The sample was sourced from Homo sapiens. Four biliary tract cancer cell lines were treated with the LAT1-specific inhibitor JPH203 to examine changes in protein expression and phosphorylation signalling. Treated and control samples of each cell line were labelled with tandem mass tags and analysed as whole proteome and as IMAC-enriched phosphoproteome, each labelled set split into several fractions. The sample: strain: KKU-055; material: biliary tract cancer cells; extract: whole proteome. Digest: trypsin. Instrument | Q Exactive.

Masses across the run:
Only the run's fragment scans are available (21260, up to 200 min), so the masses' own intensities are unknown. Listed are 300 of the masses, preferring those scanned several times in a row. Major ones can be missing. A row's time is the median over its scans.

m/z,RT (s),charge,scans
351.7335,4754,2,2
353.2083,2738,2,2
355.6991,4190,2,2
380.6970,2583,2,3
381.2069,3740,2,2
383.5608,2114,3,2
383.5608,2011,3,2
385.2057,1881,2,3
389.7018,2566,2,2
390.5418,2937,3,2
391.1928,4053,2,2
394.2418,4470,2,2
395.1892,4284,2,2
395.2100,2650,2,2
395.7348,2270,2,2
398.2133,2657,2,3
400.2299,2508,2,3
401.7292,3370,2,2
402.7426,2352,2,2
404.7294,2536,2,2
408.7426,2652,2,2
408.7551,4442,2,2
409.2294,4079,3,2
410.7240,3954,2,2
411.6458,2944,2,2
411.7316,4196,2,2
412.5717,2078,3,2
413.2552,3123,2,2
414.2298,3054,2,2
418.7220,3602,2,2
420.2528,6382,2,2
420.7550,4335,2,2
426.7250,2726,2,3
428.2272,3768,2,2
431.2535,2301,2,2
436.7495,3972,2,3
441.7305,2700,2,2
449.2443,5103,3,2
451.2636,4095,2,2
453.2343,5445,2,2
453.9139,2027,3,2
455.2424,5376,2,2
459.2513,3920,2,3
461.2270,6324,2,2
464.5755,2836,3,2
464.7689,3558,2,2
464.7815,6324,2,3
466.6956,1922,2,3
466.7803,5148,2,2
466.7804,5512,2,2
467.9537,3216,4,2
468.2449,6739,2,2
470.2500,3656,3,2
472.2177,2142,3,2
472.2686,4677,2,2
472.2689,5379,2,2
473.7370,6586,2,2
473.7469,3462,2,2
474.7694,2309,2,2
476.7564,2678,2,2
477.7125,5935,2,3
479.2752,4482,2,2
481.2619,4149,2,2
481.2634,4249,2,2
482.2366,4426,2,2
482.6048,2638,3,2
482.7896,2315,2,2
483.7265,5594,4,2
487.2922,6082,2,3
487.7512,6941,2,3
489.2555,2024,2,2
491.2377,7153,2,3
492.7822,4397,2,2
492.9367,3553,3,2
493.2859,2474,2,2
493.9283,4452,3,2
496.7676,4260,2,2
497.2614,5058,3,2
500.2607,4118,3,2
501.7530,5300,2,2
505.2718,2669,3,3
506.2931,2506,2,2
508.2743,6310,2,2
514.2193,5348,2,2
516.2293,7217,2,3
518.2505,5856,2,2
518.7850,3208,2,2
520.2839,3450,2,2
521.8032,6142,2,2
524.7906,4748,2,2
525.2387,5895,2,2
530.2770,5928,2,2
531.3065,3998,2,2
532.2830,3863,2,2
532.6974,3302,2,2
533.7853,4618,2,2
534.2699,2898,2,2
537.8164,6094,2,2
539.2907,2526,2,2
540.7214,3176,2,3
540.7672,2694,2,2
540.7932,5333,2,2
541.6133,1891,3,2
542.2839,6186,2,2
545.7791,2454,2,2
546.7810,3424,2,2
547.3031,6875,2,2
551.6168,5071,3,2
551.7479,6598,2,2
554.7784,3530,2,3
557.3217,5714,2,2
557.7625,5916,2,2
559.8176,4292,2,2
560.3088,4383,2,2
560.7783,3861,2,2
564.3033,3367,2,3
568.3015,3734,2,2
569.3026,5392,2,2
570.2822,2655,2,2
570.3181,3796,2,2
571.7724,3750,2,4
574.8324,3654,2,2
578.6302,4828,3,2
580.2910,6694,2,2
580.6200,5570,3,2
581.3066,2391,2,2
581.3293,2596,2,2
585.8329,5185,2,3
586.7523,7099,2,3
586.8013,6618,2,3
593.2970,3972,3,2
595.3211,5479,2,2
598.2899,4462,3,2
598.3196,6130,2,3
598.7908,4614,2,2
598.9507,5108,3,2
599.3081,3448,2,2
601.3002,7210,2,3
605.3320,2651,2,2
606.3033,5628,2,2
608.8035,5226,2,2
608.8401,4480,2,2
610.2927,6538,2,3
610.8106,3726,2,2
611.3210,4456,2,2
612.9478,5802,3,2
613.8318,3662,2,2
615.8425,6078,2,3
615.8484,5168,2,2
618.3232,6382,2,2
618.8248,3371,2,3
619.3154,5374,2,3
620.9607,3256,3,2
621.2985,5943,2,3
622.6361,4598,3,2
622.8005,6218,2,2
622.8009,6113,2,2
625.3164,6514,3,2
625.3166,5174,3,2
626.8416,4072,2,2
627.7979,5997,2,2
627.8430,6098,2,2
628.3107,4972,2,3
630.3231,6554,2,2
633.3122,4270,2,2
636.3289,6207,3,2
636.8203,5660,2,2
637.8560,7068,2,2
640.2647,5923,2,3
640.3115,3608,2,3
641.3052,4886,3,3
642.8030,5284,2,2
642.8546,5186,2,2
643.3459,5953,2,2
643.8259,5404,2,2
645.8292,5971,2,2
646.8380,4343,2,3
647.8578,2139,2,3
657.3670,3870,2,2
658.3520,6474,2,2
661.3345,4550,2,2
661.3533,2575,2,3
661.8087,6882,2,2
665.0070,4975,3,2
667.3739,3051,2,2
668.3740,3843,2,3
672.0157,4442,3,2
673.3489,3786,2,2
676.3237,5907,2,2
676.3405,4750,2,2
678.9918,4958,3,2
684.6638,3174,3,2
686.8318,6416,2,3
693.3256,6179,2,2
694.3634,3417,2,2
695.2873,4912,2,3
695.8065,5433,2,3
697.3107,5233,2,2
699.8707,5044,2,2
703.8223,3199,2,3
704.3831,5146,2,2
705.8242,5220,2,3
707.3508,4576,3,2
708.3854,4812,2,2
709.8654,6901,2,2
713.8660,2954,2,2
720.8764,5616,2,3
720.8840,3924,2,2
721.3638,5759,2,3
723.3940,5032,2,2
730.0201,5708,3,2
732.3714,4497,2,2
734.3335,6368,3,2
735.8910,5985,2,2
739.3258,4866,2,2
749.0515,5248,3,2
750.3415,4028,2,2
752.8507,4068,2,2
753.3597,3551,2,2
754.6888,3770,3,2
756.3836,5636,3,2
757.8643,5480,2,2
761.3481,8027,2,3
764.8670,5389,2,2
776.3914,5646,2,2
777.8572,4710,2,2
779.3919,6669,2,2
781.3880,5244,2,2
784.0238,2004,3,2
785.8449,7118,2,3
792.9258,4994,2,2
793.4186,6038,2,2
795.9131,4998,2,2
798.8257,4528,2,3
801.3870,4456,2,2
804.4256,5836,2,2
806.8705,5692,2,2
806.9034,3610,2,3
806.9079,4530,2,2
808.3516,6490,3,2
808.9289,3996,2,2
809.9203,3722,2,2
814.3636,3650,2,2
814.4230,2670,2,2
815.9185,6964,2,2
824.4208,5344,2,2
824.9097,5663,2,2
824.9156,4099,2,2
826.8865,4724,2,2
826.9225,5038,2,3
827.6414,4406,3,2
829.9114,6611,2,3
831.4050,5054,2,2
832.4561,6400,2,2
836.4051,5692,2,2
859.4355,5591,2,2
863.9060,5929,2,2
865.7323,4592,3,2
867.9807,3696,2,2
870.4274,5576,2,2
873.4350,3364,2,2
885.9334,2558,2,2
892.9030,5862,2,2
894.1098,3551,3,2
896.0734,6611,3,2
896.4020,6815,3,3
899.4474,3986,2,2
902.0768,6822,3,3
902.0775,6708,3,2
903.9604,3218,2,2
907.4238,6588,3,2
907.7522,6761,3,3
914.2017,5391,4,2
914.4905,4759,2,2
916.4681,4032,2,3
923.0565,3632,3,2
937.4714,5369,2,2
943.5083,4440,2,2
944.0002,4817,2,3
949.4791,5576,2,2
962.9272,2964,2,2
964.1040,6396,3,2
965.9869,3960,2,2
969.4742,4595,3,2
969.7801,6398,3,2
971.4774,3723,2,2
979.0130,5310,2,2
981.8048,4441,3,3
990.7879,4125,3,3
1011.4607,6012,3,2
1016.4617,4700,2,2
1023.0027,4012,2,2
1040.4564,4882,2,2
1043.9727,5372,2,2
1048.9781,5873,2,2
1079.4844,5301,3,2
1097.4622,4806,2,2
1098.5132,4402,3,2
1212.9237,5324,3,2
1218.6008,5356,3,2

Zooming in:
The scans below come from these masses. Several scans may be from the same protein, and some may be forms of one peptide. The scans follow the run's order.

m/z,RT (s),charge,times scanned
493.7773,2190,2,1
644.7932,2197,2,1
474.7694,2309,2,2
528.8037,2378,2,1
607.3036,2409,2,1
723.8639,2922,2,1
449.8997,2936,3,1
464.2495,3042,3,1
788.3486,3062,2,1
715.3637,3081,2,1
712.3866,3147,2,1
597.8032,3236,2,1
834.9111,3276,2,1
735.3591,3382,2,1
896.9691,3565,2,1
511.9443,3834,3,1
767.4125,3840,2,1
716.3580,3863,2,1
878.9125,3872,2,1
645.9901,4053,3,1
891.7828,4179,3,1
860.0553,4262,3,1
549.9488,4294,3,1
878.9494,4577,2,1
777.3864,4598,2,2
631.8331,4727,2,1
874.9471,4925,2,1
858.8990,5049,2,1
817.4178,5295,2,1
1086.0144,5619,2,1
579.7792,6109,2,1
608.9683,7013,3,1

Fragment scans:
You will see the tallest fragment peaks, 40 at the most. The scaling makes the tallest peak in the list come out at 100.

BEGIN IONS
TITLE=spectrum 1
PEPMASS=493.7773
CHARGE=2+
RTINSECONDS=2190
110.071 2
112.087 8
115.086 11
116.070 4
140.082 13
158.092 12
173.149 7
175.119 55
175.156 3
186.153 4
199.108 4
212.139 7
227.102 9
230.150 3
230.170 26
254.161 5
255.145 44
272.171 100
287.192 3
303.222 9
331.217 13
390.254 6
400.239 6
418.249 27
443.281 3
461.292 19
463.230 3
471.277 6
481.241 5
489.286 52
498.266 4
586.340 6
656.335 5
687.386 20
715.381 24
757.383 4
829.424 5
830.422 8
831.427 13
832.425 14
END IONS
Suggested sequence: [TMT6plex]-TSAPEPR [0.99]
Protein: Serine/threonine-protein phosphatase 4 regulatory subunit 2 (PPP4R2, Q9NY27)
Ions assigned: 112.087 [imm R-NH3]; 158.092 [y1-NH3]; 175.119 [y1]; 199.108 [PE-CO internal]; 227.102 [PE internal]; 230.170 [intact tag]; 254.161 [y2-H2O]; 255.145 [y2-NH3]; 272.171 [y2]; 303.222 [a1]; 331.217 [b1]; 390.254 [a2]; 400.239 [b2-H2O]; 418.249 [b2]; 461.292 [a3]; 471.277 [b3-H2O]; 481.241 [y4-NH3]; 489.286 [b3]; 498.266 [y4]; 586.340 [b4]; 656.335 [y6]; 687.386 [a5]; 715.381 [b5]

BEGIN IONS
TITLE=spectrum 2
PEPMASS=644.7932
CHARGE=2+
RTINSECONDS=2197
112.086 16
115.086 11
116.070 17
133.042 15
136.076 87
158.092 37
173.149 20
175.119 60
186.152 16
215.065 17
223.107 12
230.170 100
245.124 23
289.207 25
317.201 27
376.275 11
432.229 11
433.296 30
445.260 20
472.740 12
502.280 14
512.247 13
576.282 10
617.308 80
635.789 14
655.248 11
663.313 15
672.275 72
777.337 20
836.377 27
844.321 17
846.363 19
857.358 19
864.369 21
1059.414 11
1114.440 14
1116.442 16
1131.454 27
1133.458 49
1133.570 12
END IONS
Suggested sequence: [TMT6plex]-SDGSSYQC[Carbamidomethyl]R [0.70]
Protein: Zinc finger protein 532 (ZNF532, Q9HCE3), if the peptide is right
Ions assigned: 112.086 [imm R-NH3]; 133.042 [imm C(cam)]; 136.076 [imm Y]; 158.092 [y1-NH3]; 175.119 [y1]; 230.170 [intact tag]; 289.207 [a1]; 317.201 [b1]; 432.229 [b2]; 576.282 [b4]; 635.789 [p-H2O 2+]; 663.313 [b5]; 857.358 [y7]

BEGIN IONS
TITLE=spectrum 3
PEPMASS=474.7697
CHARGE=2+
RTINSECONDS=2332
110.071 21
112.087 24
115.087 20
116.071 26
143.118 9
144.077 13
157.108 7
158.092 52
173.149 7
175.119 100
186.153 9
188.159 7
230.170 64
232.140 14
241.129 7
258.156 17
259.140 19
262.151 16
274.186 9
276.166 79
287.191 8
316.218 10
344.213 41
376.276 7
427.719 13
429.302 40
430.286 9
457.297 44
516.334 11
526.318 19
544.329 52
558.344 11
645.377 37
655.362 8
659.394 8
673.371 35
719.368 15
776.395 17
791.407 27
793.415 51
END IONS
Suggested sequence: [TMT6plex]-GGISETR [0.99]
Protein: Band 4.1-like protein 2 (EPB41L2, O43491) (or a close relative)
Ions assigned: 112.087 [imm R-NH3]; 157.108 [y1-H2O]; 158.092 [y1-NH3]; 175.119 [y1]; 230.170 [intact tag]; 258.156 [y2-H2O]; 259.140 [y2-NH3]; 276.166 [y2]; 287.191 [b1]; 316.218 [a2]; 344.213 [b2]; 429.302 [a3]; 457.297 [b3]; 516.334 [a4]; 526.318 [b4-H2O]; 544.329 [b4]; 645.377 [a5]; 655.362 [b5-H2O]; 673.371 [b5]

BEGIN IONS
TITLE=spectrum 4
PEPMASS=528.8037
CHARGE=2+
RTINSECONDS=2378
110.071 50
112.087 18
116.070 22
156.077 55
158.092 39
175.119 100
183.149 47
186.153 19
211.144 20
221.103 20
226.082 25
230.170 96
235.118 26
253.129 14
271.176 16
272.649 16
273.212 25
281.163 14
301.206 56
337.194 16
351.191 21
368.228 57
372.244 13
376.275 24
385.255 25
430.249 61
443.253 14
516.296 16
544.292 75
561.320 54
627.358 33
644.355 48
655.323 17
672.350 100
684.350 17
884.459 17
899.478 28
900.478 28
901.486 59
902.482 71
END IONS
Suggested sequence: [TMT6plex]-AENQPIR [0.98]
Protein: Leucine-rich PPR motif-containing protein, mitochondrial (LRPPRC, P42704)
Ions assigned: 112.087 [imm R-NH3]; 158.092 [y1-NH3]; 175.119 [y1]; 183.149 [PI-CO internal]; 211.144 [PI internal]; 230.170 [intact tag]; 271.176 [y2-NH3]; 273.212 [a1]; 301.206 [b1]; 368.228 [y3-NH3]; 385.255 [y3]; 430.249 [b2]; 516.296 [a3]; 544.292 [b3]; 627.358 [y5]; 644.355 [a4]; 655.323 [b4-NH3]; 672.350 [b4]

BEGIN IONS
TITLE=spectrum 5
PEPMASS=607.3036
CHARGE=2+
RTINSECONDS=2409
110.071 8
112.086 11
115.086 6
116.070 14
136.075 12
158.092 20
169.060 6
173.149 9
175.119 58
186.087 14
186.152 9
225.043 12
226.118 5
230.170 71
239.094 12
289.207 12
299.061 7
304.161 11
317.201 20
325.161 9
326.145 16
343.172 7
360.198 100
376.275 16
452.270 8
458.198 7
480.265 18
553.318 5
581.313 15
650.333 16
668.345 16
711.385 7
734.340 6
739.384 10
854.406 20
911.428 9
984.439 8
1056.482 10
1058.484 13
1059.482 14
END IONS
Suggested sequence: [TMT6plex]-SYTSADGQR [0.99]
Protein: 7-dehydrocholesterol reductase (DHCR7, Q9UBM7)
Ions assigned: 112.086 [imm R-NH3]; 136.075 [imm Y]; 158.092 [y1-NH3]; 175.119 [y1]; 186.087 [GQ internal]; 230.170 [intact tag]; 289.207 [a1]; 317.201 [b1]; 343.172 [y3-NH3]; 360.198 [y3]; 452.270 [a2]; 458.198 [y4-NH3]; 480.265 [b2]; 553.318 [a3]; 581.313 [b3]; 650.333 [b4-H2O]; 668.345 [b4]; 711.385 [a5]; 734.340 [y7]; 739.384 [b5]; 854.406 [b6]; 911.428 [b7]

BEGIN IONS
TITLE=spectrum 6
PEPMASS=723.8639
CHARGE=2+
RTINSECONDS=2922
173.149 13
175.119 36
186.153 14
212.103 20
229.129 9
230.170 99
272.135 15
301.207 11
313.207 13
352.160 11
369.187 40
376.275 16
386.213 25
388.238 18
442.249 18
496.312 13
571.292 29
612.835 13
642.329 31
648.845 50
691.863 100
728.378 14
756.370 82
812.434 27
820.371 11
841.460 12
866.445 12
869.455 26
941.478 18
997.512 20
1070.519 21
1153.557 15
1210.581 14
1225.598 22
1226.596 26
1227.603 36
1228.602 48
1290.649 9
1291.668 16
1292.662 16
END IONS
Suggested sequence: [TMT6plex]-M[Oxidation]EEANIQPNR [0.99]
Protein: Leucine-rich PPR motif-containing protein, mitochondrial (LRPPRC, P42704)
Ions assigned: 175.119 [y1]; 230.170 [intact tag]; 272.135 [y2-NH3]; 369.187 [y3-NH3]; 386.213 [y3]; 442.249 [b2-CH4SO]; 571.292 [b3-CH4SO]; 642.329 [b4-CH4SO]; 691.863 [p-CH4SO 2+]; 756.370 [b5-CH4SO]; 812.434 [y7]; 820.371 [b5]; 869.455 [b6-CH4SO]; 941.478 [y8]; 997.512 [b7-CH4SO]; 1070.519 [y9]

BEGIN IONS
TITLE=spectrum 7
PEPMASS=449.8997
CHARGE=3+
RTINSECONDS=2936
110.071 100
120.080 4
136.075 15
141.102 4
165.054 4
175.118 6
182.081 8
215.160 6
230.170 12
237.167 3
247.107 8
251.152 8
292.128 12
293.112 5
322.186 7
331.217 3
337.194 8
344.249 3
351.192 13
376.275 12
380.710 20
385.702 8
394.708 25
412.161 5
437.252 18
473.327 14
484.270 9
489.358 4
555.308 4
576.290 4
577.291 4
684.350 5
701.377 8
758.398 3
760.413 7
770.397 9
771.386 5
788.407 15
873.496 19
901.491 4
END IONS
Suggested sequence: [TMT6plex]-RDAESIHQY [0.99]
Protein: Puromycin-sensitive aminopeptidase (NPEPPS, P55786)
Ions assigned: 110.071 [imm H]; 136.075 [imm Y]; 182.081 [y1]; 230.170 [intact tag]; 251.152 [b2 2+]; 292.128 [y2-H2O]; 293.112 [y2-NH3]; 351.192 [b4 2+]; 385.702 [b5-H2O 2+]; 394.708 [b5 2+]; 484.270 [b2-NH3]; 555.308 [b3-NH3]; 684.350 [b4-NH3]; 701.377 [b4]; 760.413 [a5]; 770.397 [b5-H2O]; 771.386 [b5-NH3]; 788.407 [b5]; 873.496 [a6]; 901.491 [b6]

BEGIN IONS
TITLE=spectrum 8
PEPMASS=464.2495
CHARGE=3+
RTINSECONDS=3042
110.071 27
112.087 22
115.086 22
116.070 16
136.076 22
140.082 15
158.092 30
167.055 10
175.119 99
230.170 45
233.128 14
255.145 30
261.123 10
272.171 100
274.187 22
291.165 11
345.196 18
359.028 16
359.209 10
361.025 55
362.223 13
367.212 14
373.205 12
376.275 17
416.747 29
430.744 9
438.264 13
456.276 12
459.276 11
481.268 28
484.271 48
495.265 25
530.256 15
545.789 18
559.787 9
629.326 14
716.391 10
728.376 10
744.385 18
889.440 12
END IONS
Suggested sequence: [TMT6plex]-DRPYVEEPR as its M+1 isotope [0.99]
Protein: Disks large homolog 5 (DLG5, Q8TDM6)
Ions assigned: 112.087 [imm R-NH3]; 136.076 [imm Y]; 158.092 [y1-NH3]; 175.119 [y1]; 230.170 [intact tag]; 233.128 [PY-CO internal]; 255.145 [y2-NH3]; 261.123 [PY internal]; 272.171 [y2]; 291.165 [b3-NH3 2+]; 345.196 [b1]; 430.744 [b5 2+]; 484.271 [b2-NH3]; 495.265 [b6 2+]; 530.256 [y4]; 559.787 [b7 2+]; 629.326 [y5]; 744.385 [b4-NH3]; 889.440 [y7]

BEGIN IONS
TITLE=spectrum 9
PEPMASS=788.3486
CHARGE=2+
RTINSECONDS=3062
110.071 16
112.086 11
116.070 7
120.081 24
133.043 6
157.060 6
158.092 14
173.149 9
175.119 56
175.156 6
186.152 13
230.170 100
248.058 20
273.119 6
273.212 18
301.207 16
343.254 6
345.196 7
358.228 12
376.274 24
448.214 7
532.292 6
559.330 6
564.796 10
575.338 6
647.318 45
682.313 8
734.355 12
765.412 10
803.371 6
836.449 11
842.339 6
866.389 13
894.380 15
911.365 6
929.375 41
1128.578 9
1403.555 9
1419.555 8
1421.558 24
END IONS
Suggested sequence: [TMT6plex]-AGSSDSC[Carbamidomethyl]FSGTDR [0.99]
Protein: Pecanex-like protein 3 (PCNX3, Q9H6A9)
Ions assigned: 112.086 [imm R-NH3]; 120.081 [imm F]; 133.043 [imm C(cam)]; 158.092 [y1-NH3]; 175.119 [y1]; 230.170 [intact tag]; 273.119 [y2-NH3]; 273.212 [a1]; 301.207 [b1]; 358.228 [b2]; 448.214 [y4]; 532.292 [b4]; 647.318 [b5]; 682.313 [y6]; 734.355 [b6]; 842.339 [y7]; 866.389 [a7]; 894.380 [b7]; 911.365 [y8-H2O]; 929.375 [y8]

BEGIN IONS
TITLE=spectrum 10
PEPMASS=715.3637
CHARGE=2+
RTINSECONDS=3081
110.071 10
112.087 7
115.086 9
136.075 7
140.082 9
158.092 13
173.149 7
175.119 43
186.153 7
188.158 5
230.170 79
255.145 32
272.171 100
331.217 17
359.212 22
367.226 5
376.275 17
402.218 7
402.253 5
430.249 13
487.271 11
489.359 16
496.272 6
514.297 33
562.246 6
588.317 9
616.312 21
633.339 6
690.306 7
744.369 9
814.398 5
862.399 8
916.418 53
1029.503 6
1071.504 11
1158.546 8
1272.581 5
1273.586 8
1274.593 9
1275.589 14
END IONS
Suggested sequence: [TMT6plex]-EAGEQGDIEPR [0.90]
Protein: Ras GTPase-activating protein-binding protein 1 (G3BP1, Q13283)
Ions assigned: 112.087 [imm R-NH3]; 158.092 [y1-NH3]; 175.119 [y1]; 230.170 [intact tag]; 255.145 [y2-NH3]; 272.171 [y2]; 331.217 [a1]; 359.212 [b1]; 402.253 [a2]; 430.249 [b2]; 487.271 [b3]; 514.297 [y4]; 588.317 [a4]; 616.312 [b4]; 744.369 [b5]; 814.398 [y7]; 916.418 [b7]; 1029.503 [b8]; 1071.504 [y10]; 1158.546 [b9]

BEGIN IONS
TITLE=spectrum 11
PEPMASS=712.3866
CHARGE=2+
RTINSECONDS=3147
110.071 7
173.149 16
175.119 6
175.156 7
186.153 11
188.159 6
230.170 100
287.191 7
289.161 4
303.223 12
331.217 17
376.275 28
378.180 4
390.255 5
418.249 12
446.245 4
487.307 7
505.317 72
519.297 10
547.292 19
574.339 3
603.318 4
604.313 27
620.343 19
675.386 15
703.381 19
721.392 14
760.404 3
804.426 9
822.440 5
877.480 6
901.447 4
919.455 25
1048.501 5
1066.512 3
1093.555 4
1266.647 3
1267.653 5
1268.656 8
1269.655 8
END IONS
Suggested sequence: [TMT6plex]-TSEGVTN[Deamidated]EK[TMT6plex] [0.99]
Protein: Peptidyl-prolyl cis-trans isomerase FKBP5 (FKBP5, Q13451)
Ions assigned: 230.170 [intact tag]; 303.223 [a1]; 331.217 [b1]; 376.275 [y1]; 390.255 [a2]; 418.249 [b2]; 487.307 [y2-H2O]; 505.317 [y2]; 519.297 [a3]; 547.292 [b3]; 603.318 [y3-NH3]; 604.313 [b4]; 620.343 [y3]; 675.386 [a5]; 703.381 [b5]; 721.392 [y4]; 804.426 [b6]; 877.480 [y6]; 901.447 [b7-H2O]; 919.455 [b7]; 1048.501 [b8]; 1093.555 [y8]

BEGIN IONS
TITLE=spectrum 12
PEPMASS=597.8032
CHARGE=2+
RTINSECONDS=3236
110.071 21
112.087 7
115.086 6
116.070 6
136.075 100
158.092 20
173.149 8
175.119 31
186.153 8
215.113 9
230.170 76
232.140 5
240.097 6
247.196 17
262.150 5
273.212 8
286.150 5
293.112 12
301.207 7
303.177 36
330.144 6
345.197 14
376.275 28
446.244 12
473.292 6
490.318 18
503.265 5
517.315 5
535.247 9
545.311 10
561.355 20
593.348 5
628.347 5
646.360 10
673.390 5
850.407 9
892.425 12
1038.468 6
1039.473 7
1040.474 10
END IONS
Suggested sequence: [TMT6plex]-DTVTMDAGR [0.99]
Protein: Disks large homolog 5 (DLG5, Q8TDM6)
Ions assigned: 112.087 [imm R-NH3]; 158.092 [y1-NH3]; 175.119 [y1]; 215.113 [y2-NH3]; 230.170 [intact tag]; 232.140 [y2]; 286.150 [y3-NH3]; 303.177 [y3]; 345.197 [b1]; 446.244 [b2]; 517.315 [a3]; 545.311 [b3]; 628.347 [b4-H2O]; 646.360 [b4]; 850.407 [y8]; 892.425 [b6]

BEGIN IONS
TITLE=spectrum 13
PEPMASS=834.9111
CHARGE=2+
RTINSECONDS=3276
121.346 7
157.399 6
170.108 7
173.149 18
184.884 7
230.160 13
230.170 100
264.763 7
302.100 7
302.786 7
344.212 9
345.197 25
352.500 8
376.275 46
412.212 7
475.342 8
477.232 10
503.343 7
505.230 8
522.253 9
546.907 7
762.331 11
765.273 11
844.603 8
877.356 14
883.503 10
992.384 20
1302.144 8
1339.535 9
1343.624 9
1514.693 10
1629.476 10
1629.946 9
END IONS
Suggested sequence: [TMT6plex]-DC[Carbamidomethyl]QEDDTTVK[TMT6plex] [0.99]
Protein: Protein DBF4 homolog A (DBF4, Q9UBU7)
Ions assigned: 230.170 [intact tag]; 345.197 [b1]; 376.275 [y1]; 475.342 [y2]; 477.232 [a2]; 505.230 [b2]; 762.331 [b4]; 877.356 [b5]; 992.384 [b6]

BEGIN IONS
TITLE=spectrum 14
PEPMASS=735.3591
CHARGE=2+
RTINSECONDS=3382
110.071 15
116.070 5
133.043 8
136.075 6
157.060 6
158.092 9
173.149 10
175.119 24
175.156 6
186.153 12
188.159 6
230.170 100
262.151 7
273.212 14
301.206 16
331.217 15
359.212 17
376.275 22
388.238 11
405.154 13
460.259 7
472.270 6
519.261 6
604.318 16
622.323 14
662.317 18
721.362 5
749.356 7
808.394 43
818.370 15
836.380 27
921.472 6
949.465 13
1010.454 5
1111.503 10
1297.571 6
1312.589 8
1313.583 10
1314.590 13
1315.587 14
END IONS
Suggested sequence: [TMT6plex]-ETSDSSLVC[Carbamidomethyl]SR [0.99]
Protein: EGF domain-specific O-linked N-acetylglucosamine transferase (EOGT, Q5NDL2)
Ions assigned: 133.043 [imm C(cam)]; 158.092 [y1-NH3]; 175.119 [y1]; 230.170 [intact tag]; 262.151 [y2]; 331.217 [a1]; 359.212 [b1]; 405.154 [y3-NH3]; 460.259 [b2]; 662.317 [b4]; 721.362 [y6]; 749.356 [b5]; 808.394 [y7]; 818.370 [b6-H2O]; 836.380 [b6]; 921.472 [a7]; 949.465 [b7]; 1010.454 [y9]; 1111.503 [y10]

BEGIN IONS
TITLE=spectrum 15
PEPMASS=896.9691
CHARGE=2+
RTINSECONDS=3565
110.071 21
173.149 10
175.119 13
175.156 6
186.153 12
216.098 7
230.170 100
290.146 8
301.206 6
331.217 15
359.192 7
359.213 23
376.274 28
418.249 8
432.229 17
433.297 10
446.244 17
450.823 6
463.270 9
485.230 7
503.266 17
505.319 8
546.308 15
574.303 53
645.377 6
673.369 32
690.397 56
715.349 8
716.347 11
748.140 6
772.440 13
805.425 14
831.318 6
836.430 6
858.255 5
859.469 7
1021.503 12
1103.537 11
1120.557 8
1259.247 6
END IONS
Suggested sequence: [TMT6plex]-ESQVVSEN[Deamidated]GQEK[TMT6plex] [0.99]
Protein: Chromodomain-helicase-DNA-binding protein 7 (CHD7, Q9P2D1)
Ions assigned: 216.098 [SQ internal]; 230.170 [intact tag]; 331.217 [a1]; 359.213 [b1]; 376.274 [y1]; 418.249 [a2]; 446.244 [b2]; 505.319 [y2]; 546.308 [a3]; 574.303 [b3]; 645.377 [a4]; 673.369 [b4]; 690.397 [y4]; 772.440 [b5]; 805.425 [y5]; 859.469 [b6]; 1021.503 [y7]; 1103.537 [b8]; 1120.557 [y8]

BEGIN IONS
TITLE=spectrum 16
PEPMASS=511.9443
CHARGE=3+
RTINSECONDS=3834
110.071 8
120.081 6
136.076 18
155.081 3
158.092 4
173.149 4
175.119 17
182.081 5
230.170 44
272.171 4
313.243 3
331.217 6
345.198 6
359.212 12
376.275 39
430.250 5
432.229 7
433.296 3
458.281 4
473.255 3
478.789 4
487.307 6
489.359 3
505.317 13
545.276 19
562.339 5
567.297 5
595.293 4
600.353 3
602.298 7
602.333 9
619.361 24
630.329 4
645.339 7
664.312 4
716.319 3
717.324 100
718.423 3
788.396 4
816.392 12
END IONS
Suggested sequence: [TMT6plex]-EADGDVVNEK[TMT6plex] [0.99]
Protein: Arginine/serine-rich protein PNISR (PNISR, Q8TF01)
Ions assigned: 230.170 [intact tag]; 331.217 [a1]; 359.212 [b1]; 376.275 [y1]; 430.250 [b2]; 487.307 [y2-H2O]; 505.317 [y2]; 545.276 [b3]; 602.298 [b4]; 602.333 [y3-NH3]; 619.361 [y3]; 717.324 [b5]; 718.423 [y4]; 788.396 [a6]; 816.392 [b6]

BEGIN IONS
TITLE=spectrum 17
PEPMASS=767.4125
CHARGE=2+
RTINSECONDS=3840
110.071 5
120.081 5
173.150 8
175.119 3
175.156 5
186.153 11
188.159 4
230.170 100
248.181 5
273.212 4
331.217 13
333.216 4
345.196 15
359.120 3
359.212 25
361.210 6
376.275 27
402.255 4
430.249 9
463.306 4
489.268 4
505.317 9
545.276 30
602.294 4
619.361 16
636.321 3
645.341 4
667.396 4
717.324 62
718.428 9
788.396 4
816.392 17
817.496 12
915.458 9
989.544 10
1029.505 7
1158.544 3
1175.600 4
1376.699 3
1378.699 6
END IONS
The same neutral mass as scan 16, at another charge and at about the same time. The peaks in common include scan 16's b3, b4, b5, b6, y1, y2, y3 and y4.
Suggested sequence: [TMT6plex]-EADGDVVNEK[TMT6plex] [0.99]
Protein: Arginine/serine-rich protein PNISR (PNISR, Q8TF01)
Ions assigned: 230.170 [intact tag]; 331.217 [a1]; 359.120 [ADGD internal]; 359.212 [b1]; 376.275 [y1]; 402.255 [a2]; 430.249 [b2]; 505.317 [y2]; 545.276 [b3]; 602.294 [b4]; 619.361 [y3]; 717.324 [b5]; 718.428 [y4]; 788.396 [a6]; 816.392 [b6]; 817.496 [y5]; 915.458 [b7]; 989.544 [y7]; 1029.505 [b8]; 1158.544 [b9]; 1175.600 [y9]

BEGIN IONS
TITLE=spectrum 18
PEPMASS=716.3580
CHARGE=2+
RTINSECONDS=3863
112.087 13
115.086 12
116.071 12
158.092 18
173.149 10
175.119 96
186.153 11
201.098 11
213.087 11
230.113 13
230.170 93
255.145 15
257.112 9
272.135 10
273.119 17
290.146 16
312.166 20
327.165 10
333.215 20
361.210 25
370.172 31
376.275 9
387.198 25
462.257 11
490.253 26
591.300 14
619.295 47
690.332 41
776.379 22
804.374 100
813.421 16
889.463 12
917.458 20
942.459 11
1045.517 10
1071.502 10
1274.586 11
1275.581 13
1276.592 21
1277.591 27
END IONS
Suggested sequence: [TMT6plex]-MEEANIQPN[Deamidated]R [0.99]
Protein: Leucine-rich PPR motif-containing protein, mitochondrial (LRPPRC, P42704)
Ions assigned: 112.087 [imm R-NH3]; 158.092 [y1-NH3]; 175.119 [y1]; 213.087 [PN[Deamidated] internal]; 230.170 [intact tag]; 272.135 [y2-H2O]; 273.119 [y2-NH3]; 290.146 [y2]; 333.215 [a1]; 361.210 [b1]; 370.172 [y3-NH3]; 387.198 [y3]; 462.257 [a2]; 490.253 [b2]; 591.300 [a3]; 619.295 [b3]; 690.332 [b4]; 776.379 [a5]; 804.374 [b5]; 813.421 [y7]; 889.463 [a6]; 917.458 [b6]; 942.459 [y8]; 1045.517 [b7]; 1071.502 [y9]

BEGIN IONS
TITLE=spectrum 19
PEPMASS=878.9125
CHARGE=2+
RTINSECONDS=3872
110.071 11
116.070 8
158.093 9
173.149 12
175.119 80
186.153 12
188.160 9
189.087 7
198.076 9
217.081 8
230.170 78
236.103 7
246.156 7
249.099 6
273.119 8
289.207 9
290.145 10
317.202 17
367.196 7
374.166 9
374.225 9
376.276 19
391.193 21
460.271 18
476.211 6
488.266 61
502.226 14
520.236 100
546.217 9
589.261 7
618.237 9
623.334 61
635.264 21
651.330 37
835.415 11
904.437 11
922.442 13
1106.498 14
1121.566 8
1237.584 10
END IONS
Suggested sequence: [TMT6plex]-SGNYPSSLSN[Deamidated]ETDR [0.99]
Protein: LanC-like protein 2 (LANCL2, Q9NS86)
Ions assigned: 158.093 [y1-NH3]; 175.119 [y1]; 189.087 [TD-CO internal]; 217.081 [TD internal]; 230.170 [intact tag]; 273.119 [y2-NH3]; 289.207 [a1]; 290.145 [y2]; 317.202 [b1]; 374.166 [y3-NH3]; 374.225 [b2]; 391.193 [y3]; 460.271 [a3]; 488.266 [b3]; 502.226 [y4-H2O]; 520.236 [y4]; 618.237 [y5-NH3]; 623.334 [a4]; 635.264 [y5]; 651.330 [b4]; 835.415 [b6]; 904.437 [b7-H2O]; 922.442 [b7]; 1106.498 [y10]; 1237.584 [b10]

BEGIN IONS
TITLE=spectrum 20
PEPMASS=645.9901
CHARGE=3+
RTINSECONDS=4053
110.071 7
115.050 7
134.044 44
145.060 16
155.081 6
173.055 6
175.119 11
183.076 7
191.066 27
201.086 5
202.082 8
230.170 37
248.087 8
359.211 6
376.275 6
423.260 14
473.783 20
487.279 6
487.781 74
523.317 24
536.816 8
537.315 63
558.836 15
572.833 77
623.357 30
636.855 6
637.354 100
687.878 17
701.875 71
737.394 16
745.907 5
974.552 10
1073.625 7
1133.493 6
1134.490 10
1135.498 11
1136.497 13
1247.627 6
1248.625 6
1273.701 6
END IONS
Suggested sequence: [TMT6plex]-EK[TMT6plex]EEVAEEAQSGGD [0.99]
Protein: Gamma-synuclein (SNCG, O76070)
Ions assigned: 115.050 [GG internal]; 134.044 [y1]; 145.060 [SG internal]; 173.055 [y2-H2O]; 183.076 [AE-H2O internal]; 191.066 [y2]; 201.086 [AE internal]; 202.082 [SGG internal]; 230.170 [intact tag]; 248.087 [y3]; 359.211 [b1]; 423.260 [b3 2+]; 487.781 [b4 2+]; 537.315 [b5 2+]; 572.833 [b6 2+]; 637.354 [b7 2+]; 701.875 [b8 2+]; 737.394 [b9 2+]; 974.552 [b4]; 1073.625 [b5]; 1273.701 [b7]

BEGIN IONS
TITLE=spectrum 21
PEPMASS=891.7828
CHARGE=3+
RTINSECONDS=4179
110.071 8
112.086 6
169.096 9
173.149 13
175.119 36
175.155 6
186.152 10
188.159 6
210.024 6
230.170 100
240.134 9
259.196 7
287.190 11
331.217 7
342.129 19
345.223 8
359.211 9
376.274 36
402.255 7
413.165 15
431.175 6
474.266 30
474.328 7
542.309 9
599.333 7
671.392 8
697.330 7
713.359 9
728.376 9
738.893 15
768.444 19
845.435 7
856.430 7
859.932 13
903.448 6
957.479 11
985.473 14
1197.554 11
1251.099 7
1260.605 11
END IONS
Suggested sequence: [TMT6plex]-GPSAGEQEPDK[TMT6plex]ESGASVDEVAR [0.99]
Protein: Isoform 2 of Methionine aminopeptidase 2 (METAP2, P50579-2)
Ions assigned: 112.086 [imm R-NH3]; 175.119 [y1]; 230.170 [intact tag]; 259.196 [a1]; 287.190 [b1]; 342.129 [EPD internal]; 345.223 [y3]; 431.175 [SVDE internal]; 474.266 [y4]; 542.309 [b4]; 599.333 [b5]; 728.376 [b6]; 738.893 [y12 2+]; 856.430 [b7]; 903.448 [y9]; 957.479 [a8]; 985.473 [b8]; 1197.554 [b10]

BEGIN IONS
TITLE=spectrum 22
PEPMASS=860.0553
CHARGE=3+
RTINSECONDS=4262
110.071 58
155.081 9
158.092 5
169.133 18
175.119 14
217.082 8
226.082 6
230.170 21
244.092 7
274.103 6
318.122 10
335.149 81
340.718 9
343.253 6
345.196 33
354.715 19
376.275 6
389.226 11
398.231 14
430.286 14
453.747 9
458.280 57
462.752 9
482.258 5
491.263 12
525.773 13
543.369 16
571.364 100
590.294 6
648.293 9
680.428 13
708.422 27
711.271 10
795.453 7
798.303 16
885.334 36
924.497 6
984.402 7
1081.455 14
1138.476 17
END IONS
Suggested sequence: [TMT6plex]-DLLHSEGSENEGPVSSSSSDC[Carbamidomethyl]R [0.99]
Protein: Serine/threonine-protein phosphatase 4 regulatory subunit 2 (PPP4R2, Q9NY27)
Ions assigned: 110.071 [imm H]; 155.081 [GP internal]; 158.092 [y1-NH3]; 175.119 [y1]; 217.082 [SE internal]; 226.082 [EN-H2O internal]; 230.170 [intact tag]; 244.092 [EN internal]; 274.103 [SEG internal]; 318.122 [y2-NH3]; 335.149 [y2]; 345.196 [b1]; 354.715 [b4 2+]; 389.226 [b5-H2O 2+]; 398.231 [b5 2+]; 430.286 [a2]; 453.747 [b6-H2O 2+]; 458.280 [b2]; 462.752 [b6 2+]; 482.258 [b7-H2O 2+]; 491.263 [b7 2+]; 525.773 [b8-H2O 2+]; 543.369 [a3]; 571.364 [b3]; 590.294 [b9-H2O 2+]; 680.428 [a4]; 708.422 [b4]; 711.271 [y6]; 795.453 [b5]; 798.303 [y7]; 885.334 [y8]; 924.497 [b6]; 984.402 [y9]; 1081.455 [y10]; 1138.476 [y11]

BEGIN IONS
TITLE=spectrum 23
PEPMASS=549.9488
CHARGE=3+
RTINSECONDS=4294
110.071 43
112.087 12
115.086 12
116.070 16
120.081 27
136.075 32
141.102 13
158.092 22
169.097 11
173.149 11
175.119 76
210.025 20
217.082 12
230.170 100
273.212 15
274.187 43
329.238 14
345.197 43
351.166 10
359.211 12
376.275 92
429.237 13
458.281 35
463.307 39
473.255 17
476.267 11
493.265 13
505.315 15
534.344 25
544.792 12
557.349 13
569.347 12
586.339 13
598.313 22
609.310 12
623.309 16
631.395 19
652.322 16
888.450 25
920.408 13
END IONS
Suggested sequence: [TMT6plex]-DNRIEQMEEVR [0.99]
Protein: Nischarin (NISCH, Q9Y2I1)
Ions assigned: 112.087 [imm R-NH3]; 158.092 [y1-NH3]; 175.119 [y1]; 230.170 [intact tag]; 274.187 [y2]; 345.197 [b1]; 429.237 [b5 2+]; 493.265 [b6 2+]; 598.313 [b3-NH3]; 623.309 [b8 2+]; 652.322 [y10 2+]; 920.408 [y7]
Likely also present: [TMT6plex]-VEVSEDEPASK[TMT6plex]/3 at m/z 549.97, with 376.275 [y1]; 458.281 [b2]; 463.307 [y2]; 534.344 [y3]; 557.349 [b3]; 631.395 [y4]; 888.450 [b6]

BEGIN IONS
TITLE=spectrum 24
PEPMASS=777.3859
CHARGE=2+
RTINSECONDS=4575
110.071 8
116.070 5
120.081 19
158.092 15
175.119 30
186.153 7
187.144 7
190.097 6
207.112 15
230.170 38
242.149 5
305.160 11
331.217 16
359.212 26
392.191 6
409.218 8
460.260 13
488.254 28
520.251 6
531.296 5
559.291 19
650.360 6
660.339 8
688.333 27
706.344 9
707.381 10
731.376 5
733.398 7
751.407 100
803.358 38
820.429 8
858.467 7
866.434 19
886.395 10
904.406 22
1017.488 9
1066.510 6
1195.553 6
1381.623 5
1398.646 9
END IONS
Suggested sequence: [TMT6plex]-EEAEN[Deamidated]TLQSFR [0.99]
Protein: Vimentin (VIM, P08670)
Ions assigned: 120.081 [imm F]; 158.092 [y1-NH3]; 175.119 [y1]; 230.170 [intact tag]; 242.149 [LQ internal]; 305.160 [y2-NH3]; 331.217 [a1]; 359.212 [b1]; 392.191 [y3-NH3]; 409.218 [y3]; 460.260 [a2]; 488.254 [b2]; 520.251 [y4-NH3]; 531.296 [a3]; 559.291 [b3]; 650.360 [y5]; 660.339 [a4]; 688.333 [b4]; 733.398 [y6-H2O]; 751.407 [y6]; 803.358 [b5]; 866.434 [y7]; 886.395 [b6-H2O]; 904.406 [b6]; 1017.488 [b7]; 1066.510 [y9]; 1195.553 [y10]

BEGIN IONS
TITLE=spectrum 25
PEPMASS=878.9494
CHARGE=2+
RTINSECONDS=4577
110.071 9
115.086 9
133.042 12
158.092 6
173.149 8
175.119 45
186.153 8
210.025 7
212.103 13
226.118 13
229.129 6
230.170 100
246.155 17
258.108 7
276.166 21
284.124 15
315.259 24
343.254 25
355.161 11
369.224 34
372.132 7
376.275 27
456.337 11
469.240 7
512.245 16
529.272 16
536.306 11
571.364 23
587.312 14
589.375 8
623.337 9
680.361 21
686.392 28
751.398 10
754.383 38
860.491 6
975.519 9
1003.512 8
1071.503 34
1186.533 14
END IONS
Suggested sequence: [TMT6plex]-ILDN[Deamidated]TSEPQPGEAR [0.99]
Protein: Carnitine O-palmitoyltransferase 1, liver isoform (CPT1A, P50416)
Ions assigned: 158.092 [y1-NH3]; 175.119 [y1]; 226.118 [PQ internal]; 229.129 [y2-NH3]; 230.170 [intact tag]; 246.155 [y2]; 258.108 [GEA internal]; 284.124 [PGE internal]; 315.259 [a1]; 343.254 [b1]; 355.161 [EPQ internal]; 456.337 [b2]; 512.245 [y5-NH3]; 529.272 [y5]; 571.364 [b3]; 686.392 [b4]; 754.383 [y7]; 975.519 [a7]; 1003.512 [b7]; 1071.503 [y10]; 1186.533 [y11]

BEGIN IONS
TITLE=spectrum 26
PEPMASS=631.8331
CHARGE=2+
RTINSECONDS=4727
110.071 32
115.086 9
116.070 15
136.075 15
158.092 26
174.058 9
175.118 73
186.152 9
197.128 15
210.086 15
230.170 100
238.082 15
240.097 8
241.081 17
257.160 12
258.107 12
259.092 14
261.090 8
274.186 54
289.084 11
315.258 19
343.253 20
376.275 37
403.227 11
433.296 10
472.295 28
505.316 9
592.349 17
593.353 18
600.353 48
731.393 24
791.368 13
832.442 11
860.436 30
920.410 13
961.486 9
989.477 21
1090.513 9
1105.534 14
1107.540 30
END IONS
Relative to scan 23, this peptide measures about 385.17 Da lighter. Recurring here: that scan's y1, y2 and y7.
Suggested sequence: [TMT6plex]-IEQMEEVR [0.99]
Protein: Nischarin (NISCH, Q9Y2I1)
Ions assigned: 158.092 [y1-NH3]; 175.118 [y1]; 230.170 [intact tag]; 240.097 [EQ-H2O internal]; 241.081 [EE-H2O internal]; 257.160 [y2-NH3]; 258.107 [EQ internal]; 259.092 [EE internal]; 261.090 [ME internal]; 274.186 [y2]; 315.258 [a1]; 343.253 [b1]; 403.227 [y3]; 472.295 [b2]; 600.353 [b3]; 731.393 [b4]; 791.368 [y6]; 832.442 [a5]; 860.436 [b5]; 920.410 [y7]; 961.486 [a6]; 989.477 [b6]

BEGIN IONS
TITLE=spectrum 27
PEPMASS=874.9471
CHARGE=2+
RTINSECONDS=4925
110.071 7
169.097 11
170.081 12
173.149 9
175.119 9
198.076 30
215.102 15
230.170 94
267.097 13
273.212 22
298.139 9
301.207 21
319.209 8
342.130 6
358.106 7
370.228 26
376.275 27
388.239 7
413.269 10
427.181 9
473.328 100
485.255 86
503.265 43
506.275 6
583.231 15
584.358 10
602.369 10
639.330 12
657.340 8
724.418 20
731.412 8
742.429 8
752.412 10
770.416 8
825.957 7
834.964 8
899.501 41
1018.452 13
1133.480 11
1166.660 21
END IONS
Suggested sequence: [TMT6plex]-AS[Phospho]DPGLPAEEPK[TMT6plex] [0.99]
Protein: Multifunctional protein CAD (CAD, P27708)
Ions assigned: 169.097 [PA internal]; 230.170 [intact tag]; 273.212 [a1]; 298.139 [PAE internal]; 301.207 [b1]; 370.228 [b2-H3PO4]; 376.275 [y1]; 427.181 [PAEE internal]; 473.328 [y2]; 485.255 [b3-H3PO4]; 583.231 [b3]; 584.358 [y3-H2O]; 602.369 [y3]; 639.330 [b5-H3PO4]; 731.412 [y4]; 752.412 [b6-H3PO4]; 825.957 [p-H3PO4 2+]; 899.501 [y6]; 1166.660 [y9]

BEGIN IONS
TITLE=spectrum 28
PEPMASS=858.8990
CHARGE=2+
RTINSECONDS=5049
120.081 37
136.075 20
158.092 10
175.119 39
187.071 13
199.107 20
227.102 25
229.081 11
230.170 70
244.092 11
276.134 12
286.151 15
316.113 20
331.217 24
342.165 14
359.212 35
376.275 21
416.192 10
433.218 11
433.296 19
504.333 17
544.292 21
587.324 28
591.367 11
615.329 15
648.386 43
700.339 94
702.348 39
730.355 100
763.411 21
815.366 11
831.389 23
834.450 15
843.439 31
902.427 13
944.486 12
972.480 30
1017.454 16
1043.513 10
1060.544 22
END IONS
Suggested sequence: [TMT6plex]-EIDDEAN[Deamidated]SYFQR [0.99]
Protein: CCR4-NOT transcription complex subunit 1 (CNOT1, A5YKK6)
Ions assigned: 120.081 [imm F]; 136.075 [imm Y]; 158.092 [y1-NH3]; 175.119 [y1]; 187.071 [AN[Deamidated] internal]; 230.170 [intact tag]; 276.134 [FQ internal]; 286.151 [y2-NH3]; 316.113 [DEA internal]; 331.217 [a1]; 359.212 [b1]; 433.218 [y3-NH3]; 587.324 [b3]; 700.339 [y5]; 702.348 [b4]; 815.366 [y6]; 831.389 [b5]; 902.427 [b6]; 1017.454 [b7]

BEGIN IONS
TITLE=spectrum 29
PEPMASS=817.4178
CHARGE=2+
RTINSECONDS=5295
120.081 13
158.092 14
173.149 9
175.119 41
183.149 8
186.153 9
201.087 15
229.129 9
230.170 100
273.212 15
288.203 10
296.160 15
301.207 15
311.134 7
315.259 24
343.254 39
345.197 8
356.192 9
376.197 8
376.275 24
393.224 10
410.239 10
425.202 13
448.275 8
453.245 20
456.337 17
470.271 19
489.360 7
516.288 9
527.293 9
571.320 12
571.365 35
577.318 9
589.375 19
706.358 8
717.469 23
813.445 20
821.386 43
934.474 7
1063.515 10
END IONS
Suggested sequence: [TMT6plex]-AFEEDIETPPTR [0.99]
Protein: Chromodomain-helicase-DNA-binding protein 7 (CHD7, Q9P2D1)
Ions assigned: 120.081 [imm F]; 158.092 [y1-NH3]; 175.119 [y1]; 230.170 [intact tag]; 273.212 [a1]; 296.160 [TPP internal]; 301.207 [b1]; 356.192 [y3-NH3]; 425.202 [ETPP internal]; 448.275 [b2]; 453.245 [y4-NH3]; 470.271 [y4]; 571.320 [y5]; 577.318 [b3]; 706.358 [b4]; 813.445 [y7]; 821.386 [b5]; 934.474 [b6]; 1063.515 [b7]

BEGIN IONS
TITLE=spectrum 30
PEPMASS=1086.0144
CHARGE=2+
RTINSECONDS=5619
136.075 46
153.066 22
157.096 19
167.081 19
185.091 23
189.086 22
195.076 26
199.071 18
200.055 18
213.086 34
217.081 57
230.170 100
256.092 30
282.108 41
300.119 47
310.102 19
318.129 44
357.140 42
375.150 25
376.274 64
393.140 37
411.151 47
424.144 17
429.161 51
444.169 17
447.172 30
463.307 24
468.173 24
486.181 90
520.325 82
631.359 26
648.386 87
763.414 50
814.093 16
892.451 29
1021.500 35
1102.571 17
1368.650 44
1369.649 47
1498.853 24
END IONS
Suggested sequence: [Acetyl]-STDTGVSLPSYEEDQGSK[TMT6plex] [0.99]
Protein: HIG1 domain family member 1A, mitochondrial (HIGD1A, Q9Y241)
Ions assigned: 136.075 [imm Y]; 157.096 [GV internal]; 167.081 [PS-H2O internal]; 185.091 [PS internal]; 189.086 [TD-CO internal]; 199.071 [TD-H2O internal]; 213.086 [b2-H2O]; 217.081 [TD internal]; 230.170 [intact tag]; 318.129 [a3]; 375.150 [TDTG internal]; 376.274 [y1]; 429.161 [b4-H2O]; 447.172 [b4]; 463.307 [y2]; 486.181 [b5-H2O]; 520.325 [y3]; 631.359 [y4-NH3]; 648.386 [y4]; 763.414 [y5]; 892.451 [y6]; 1021.500 [y7]; 1368.650 [y10]; 1369.649 [y10 M+1]

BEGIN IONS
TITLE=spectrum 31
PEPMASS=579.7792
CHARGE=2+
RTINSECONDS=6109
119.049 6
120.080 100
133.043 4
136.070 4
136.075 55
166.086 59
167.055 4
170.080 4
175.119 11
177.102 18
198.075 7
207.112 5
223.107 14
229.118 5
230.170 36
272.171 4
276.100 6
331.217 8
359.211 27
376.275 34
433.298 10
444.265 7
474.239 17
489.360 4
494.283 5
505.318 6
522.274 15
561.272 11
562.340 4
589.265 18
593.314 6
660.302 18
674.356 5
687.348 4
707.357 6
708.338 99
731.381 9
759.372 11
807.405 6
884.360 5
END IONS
Suggested sequence: [TMT6plex]-Q[Deamidated]YADVEGF [0.99]
Protein: Isoform 2 of Heterogeneous nuclear ribonucleoprotein K (HNRNPK, P61978-2) (or a close relative)
Ions assigned: 120.080 [imm F]; 136.075 [imm Y]; 166.086 [y1]; 223.107 [y2]; 229.118 [VE internal]; 230.170 [intact tag]; 331.217 [a1]; 359.211 [b1]; 494.283 [a2]; 522.274 [b2]; 593.314 [b3]; 708.338 [b4]; 807.405 [b5]

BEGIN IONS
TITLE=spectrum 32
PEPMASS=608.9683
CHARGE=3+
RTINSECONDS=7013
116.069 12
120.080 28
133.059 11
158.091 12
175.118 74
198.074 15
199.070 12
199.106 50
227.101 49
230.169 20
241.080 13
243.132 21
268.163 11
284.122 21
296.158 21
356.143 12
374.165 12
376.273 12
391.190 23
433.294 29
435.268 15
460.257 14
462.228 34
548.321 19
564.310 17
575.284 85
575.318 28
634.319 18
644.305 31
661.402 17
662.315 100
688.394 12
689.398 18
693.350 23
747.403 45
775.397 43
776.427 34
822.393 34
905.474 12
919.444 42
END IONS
Suggested sequence: [TMT6plex]-TEDSLMPEEEFLR [0.99]
Protein: Splicing factor 3A subunit 1 (SF3A1, Q15459)
Ions assigned: 120.080 [imm F]; 158.091 [y1-NH3]; 175.118 [y1]; 199.106 [PE-CO internal]; 227.101 [PE internal]; 230.169 [intact tag]; 356.143 [PEE internal]; 435.268 [y3]; 460.257 [b2]; 564.310 [y4]; 575.284 [b3]; 634.319 [a4]; 644.305 [b4-H2O]; 662.315 [b4]; 693.350 [y5]; 747.403 [a5]; 775.397 [b5]; 822.393 [y6]; 919.444 [y7]

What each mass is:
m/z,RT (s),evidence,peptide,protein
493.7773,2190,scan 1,[TMT6plex]-TSAPEPR,PPP4R2
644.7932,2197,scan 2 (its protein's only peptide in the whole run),[TMT6plex]-SDGSSYQC[Carbamidomethyl]R (uncertain),"ZNF532, if the peptide is right (rests on one peptide)"
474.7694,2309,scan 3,[TMT6plex]-GGISETR,EPB41L2 (or a close relative)
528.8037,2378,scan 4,[TMT6plex]-AENQPIR,LRPPRC
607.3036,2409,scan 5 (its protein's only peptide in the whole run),[TMT6plex]-SYTSADGQR,DHCR7 (rests on one peptide)
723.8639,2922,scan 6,[TMT6plex]-M[Oxidation]EEANIQPNR,LRPPRC
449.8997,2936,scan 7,[TMT6plex]-RDAESIHQY,NPEPPS
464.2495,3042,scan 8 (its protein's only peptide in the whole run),[TMT6plex]-DRPYVEEPR as its M+1 isotope,DLG5 (rests on one peptide)
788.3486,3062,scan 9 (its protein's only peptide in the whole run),[TMT6plex]-AGSSDSC[Carbamidomethyl]FSGTDR,PCNX3 (rests on one peptide)
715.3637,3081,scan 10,[TMT6plex]-EAGEQGDIEPR,G3BP1
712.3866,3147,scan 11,[TMT6plex]-TSEGVTN[Deamidated]EK[TMT6plex],FKBP5
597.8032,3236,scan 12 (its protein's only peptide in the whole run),[TMT6plex]-DTVTMDAGR,DLG5 (rests on one peptide)
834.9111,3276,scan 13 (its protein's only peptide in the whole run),[TMT6plex]-DC[Carbamidomethyl]QEDDTTVK[TMT6plex],DBF4 (rests on one peptide)
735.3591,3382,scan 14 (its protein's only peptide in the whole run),[TMT6plex]-ETSDSSLVC[Carbamidomethyl]SR,EOGT (rests on one peptide)
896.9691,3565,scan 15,[TMT6plex]-ESQVVSEN[Deamidated]GQEK[TMT6plex],CHD7
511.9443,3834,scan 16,[TMT6plex]-EADGDVVNEK[TMT6plex],PNISR
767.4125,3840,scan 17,[TMT6plex]-EADGDVVNEK[TMT6plex],PNISR
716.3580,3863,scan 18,[TMT6plex]-MEEANIQPN[Deamidated]R,LRPPRC
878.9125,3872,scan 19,[TMT6plex]-SGNYPSSLSN[Deamidated]ETDR,LANCL2
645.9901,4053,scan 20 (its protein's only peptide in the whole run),[TMT6plex]-EK[TMT6plex]EEVAEEAQSGGD,SNCG (rests on one peptide)
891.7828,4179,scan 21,[TMT6plex]-GPSAGEQEPDK[TMT6plex]ESGASVDEVAR,METAP2
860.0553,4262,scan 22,[TMT6plex]-DLLHSEGSENEGPVSSSSSDC[Carbamidomethyl]R,PPP4R2
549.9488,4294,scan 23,[TMT6plex]-DNRIEQMEEVR,NISCH
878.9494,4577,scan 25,[TMT6plex]-ILDN[Deamidated]TSEPQPGEAR,CPT1A
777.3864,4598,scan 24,[TMT6plex]-EEAEN[Deamidated]TLQSFR,VIM
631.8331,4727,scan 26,[TMT6plex]-IEQMEEVR,NISCH
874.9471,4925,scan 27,[TMT6plex]-AS[Phospho]DPGLPAEEPK[TMT6plex],CAD
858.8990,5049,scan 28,[TMT6plex]-EIDDEAN[Deamidated]SYFQR,CNOT1
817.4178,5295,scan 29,[TMT6plex]-AFEEDIETPPTR,CHD7
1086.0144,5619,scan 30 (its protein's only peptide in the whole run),[Acetyl]-STDTGVSLPSYEEDQGSK[TMT6plex],HIGD1A (rests on one peptide)
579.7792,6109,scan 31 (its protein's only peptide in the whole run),[TMT6plex]-Q[Deamidated]YADVEGF,HNRNPK (or a close relative) (rests on one peptide)
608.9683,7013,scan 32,[TMT6plex]-TEDSLMPEEEFLR,SF3A1

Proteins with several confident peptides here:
- Scans 1 and 22: 2 peptides of Serine/threonine-protein phosphatase 4 regulatory subunit 2 (PPP4R2, Q9NY27). These scans cover residues 62-68 and 357-378 of its 417 residues.
- Scans 4, 6 and 18: 2 peptides of Leucine-rich PPR motif-containing protein, mitochondrial (LRPPRC, P42704). These scans cover residues 188-197 and 673-679 of its 1394 residues.
- Scans 8 and 12: 2 peptides of Disks large homolog 5 (DLG5, Q8TDM6). These scans cover residues 482-490 and 1341-1349 of its 1919 residues.
- Scans 15 and 29: 2 peptides of Chromodomain-helicase-DNA-binding protein 7 (CHD7, Q9P2D1). These scans cover residues 2429-2440 and 2544-2555 of its 2997 residues.
- Scans 23 and 26: 2 peptides of Nischarin (NISCH, Q9Y2I1). These scans cover residues 386-396 of its 1504 residues.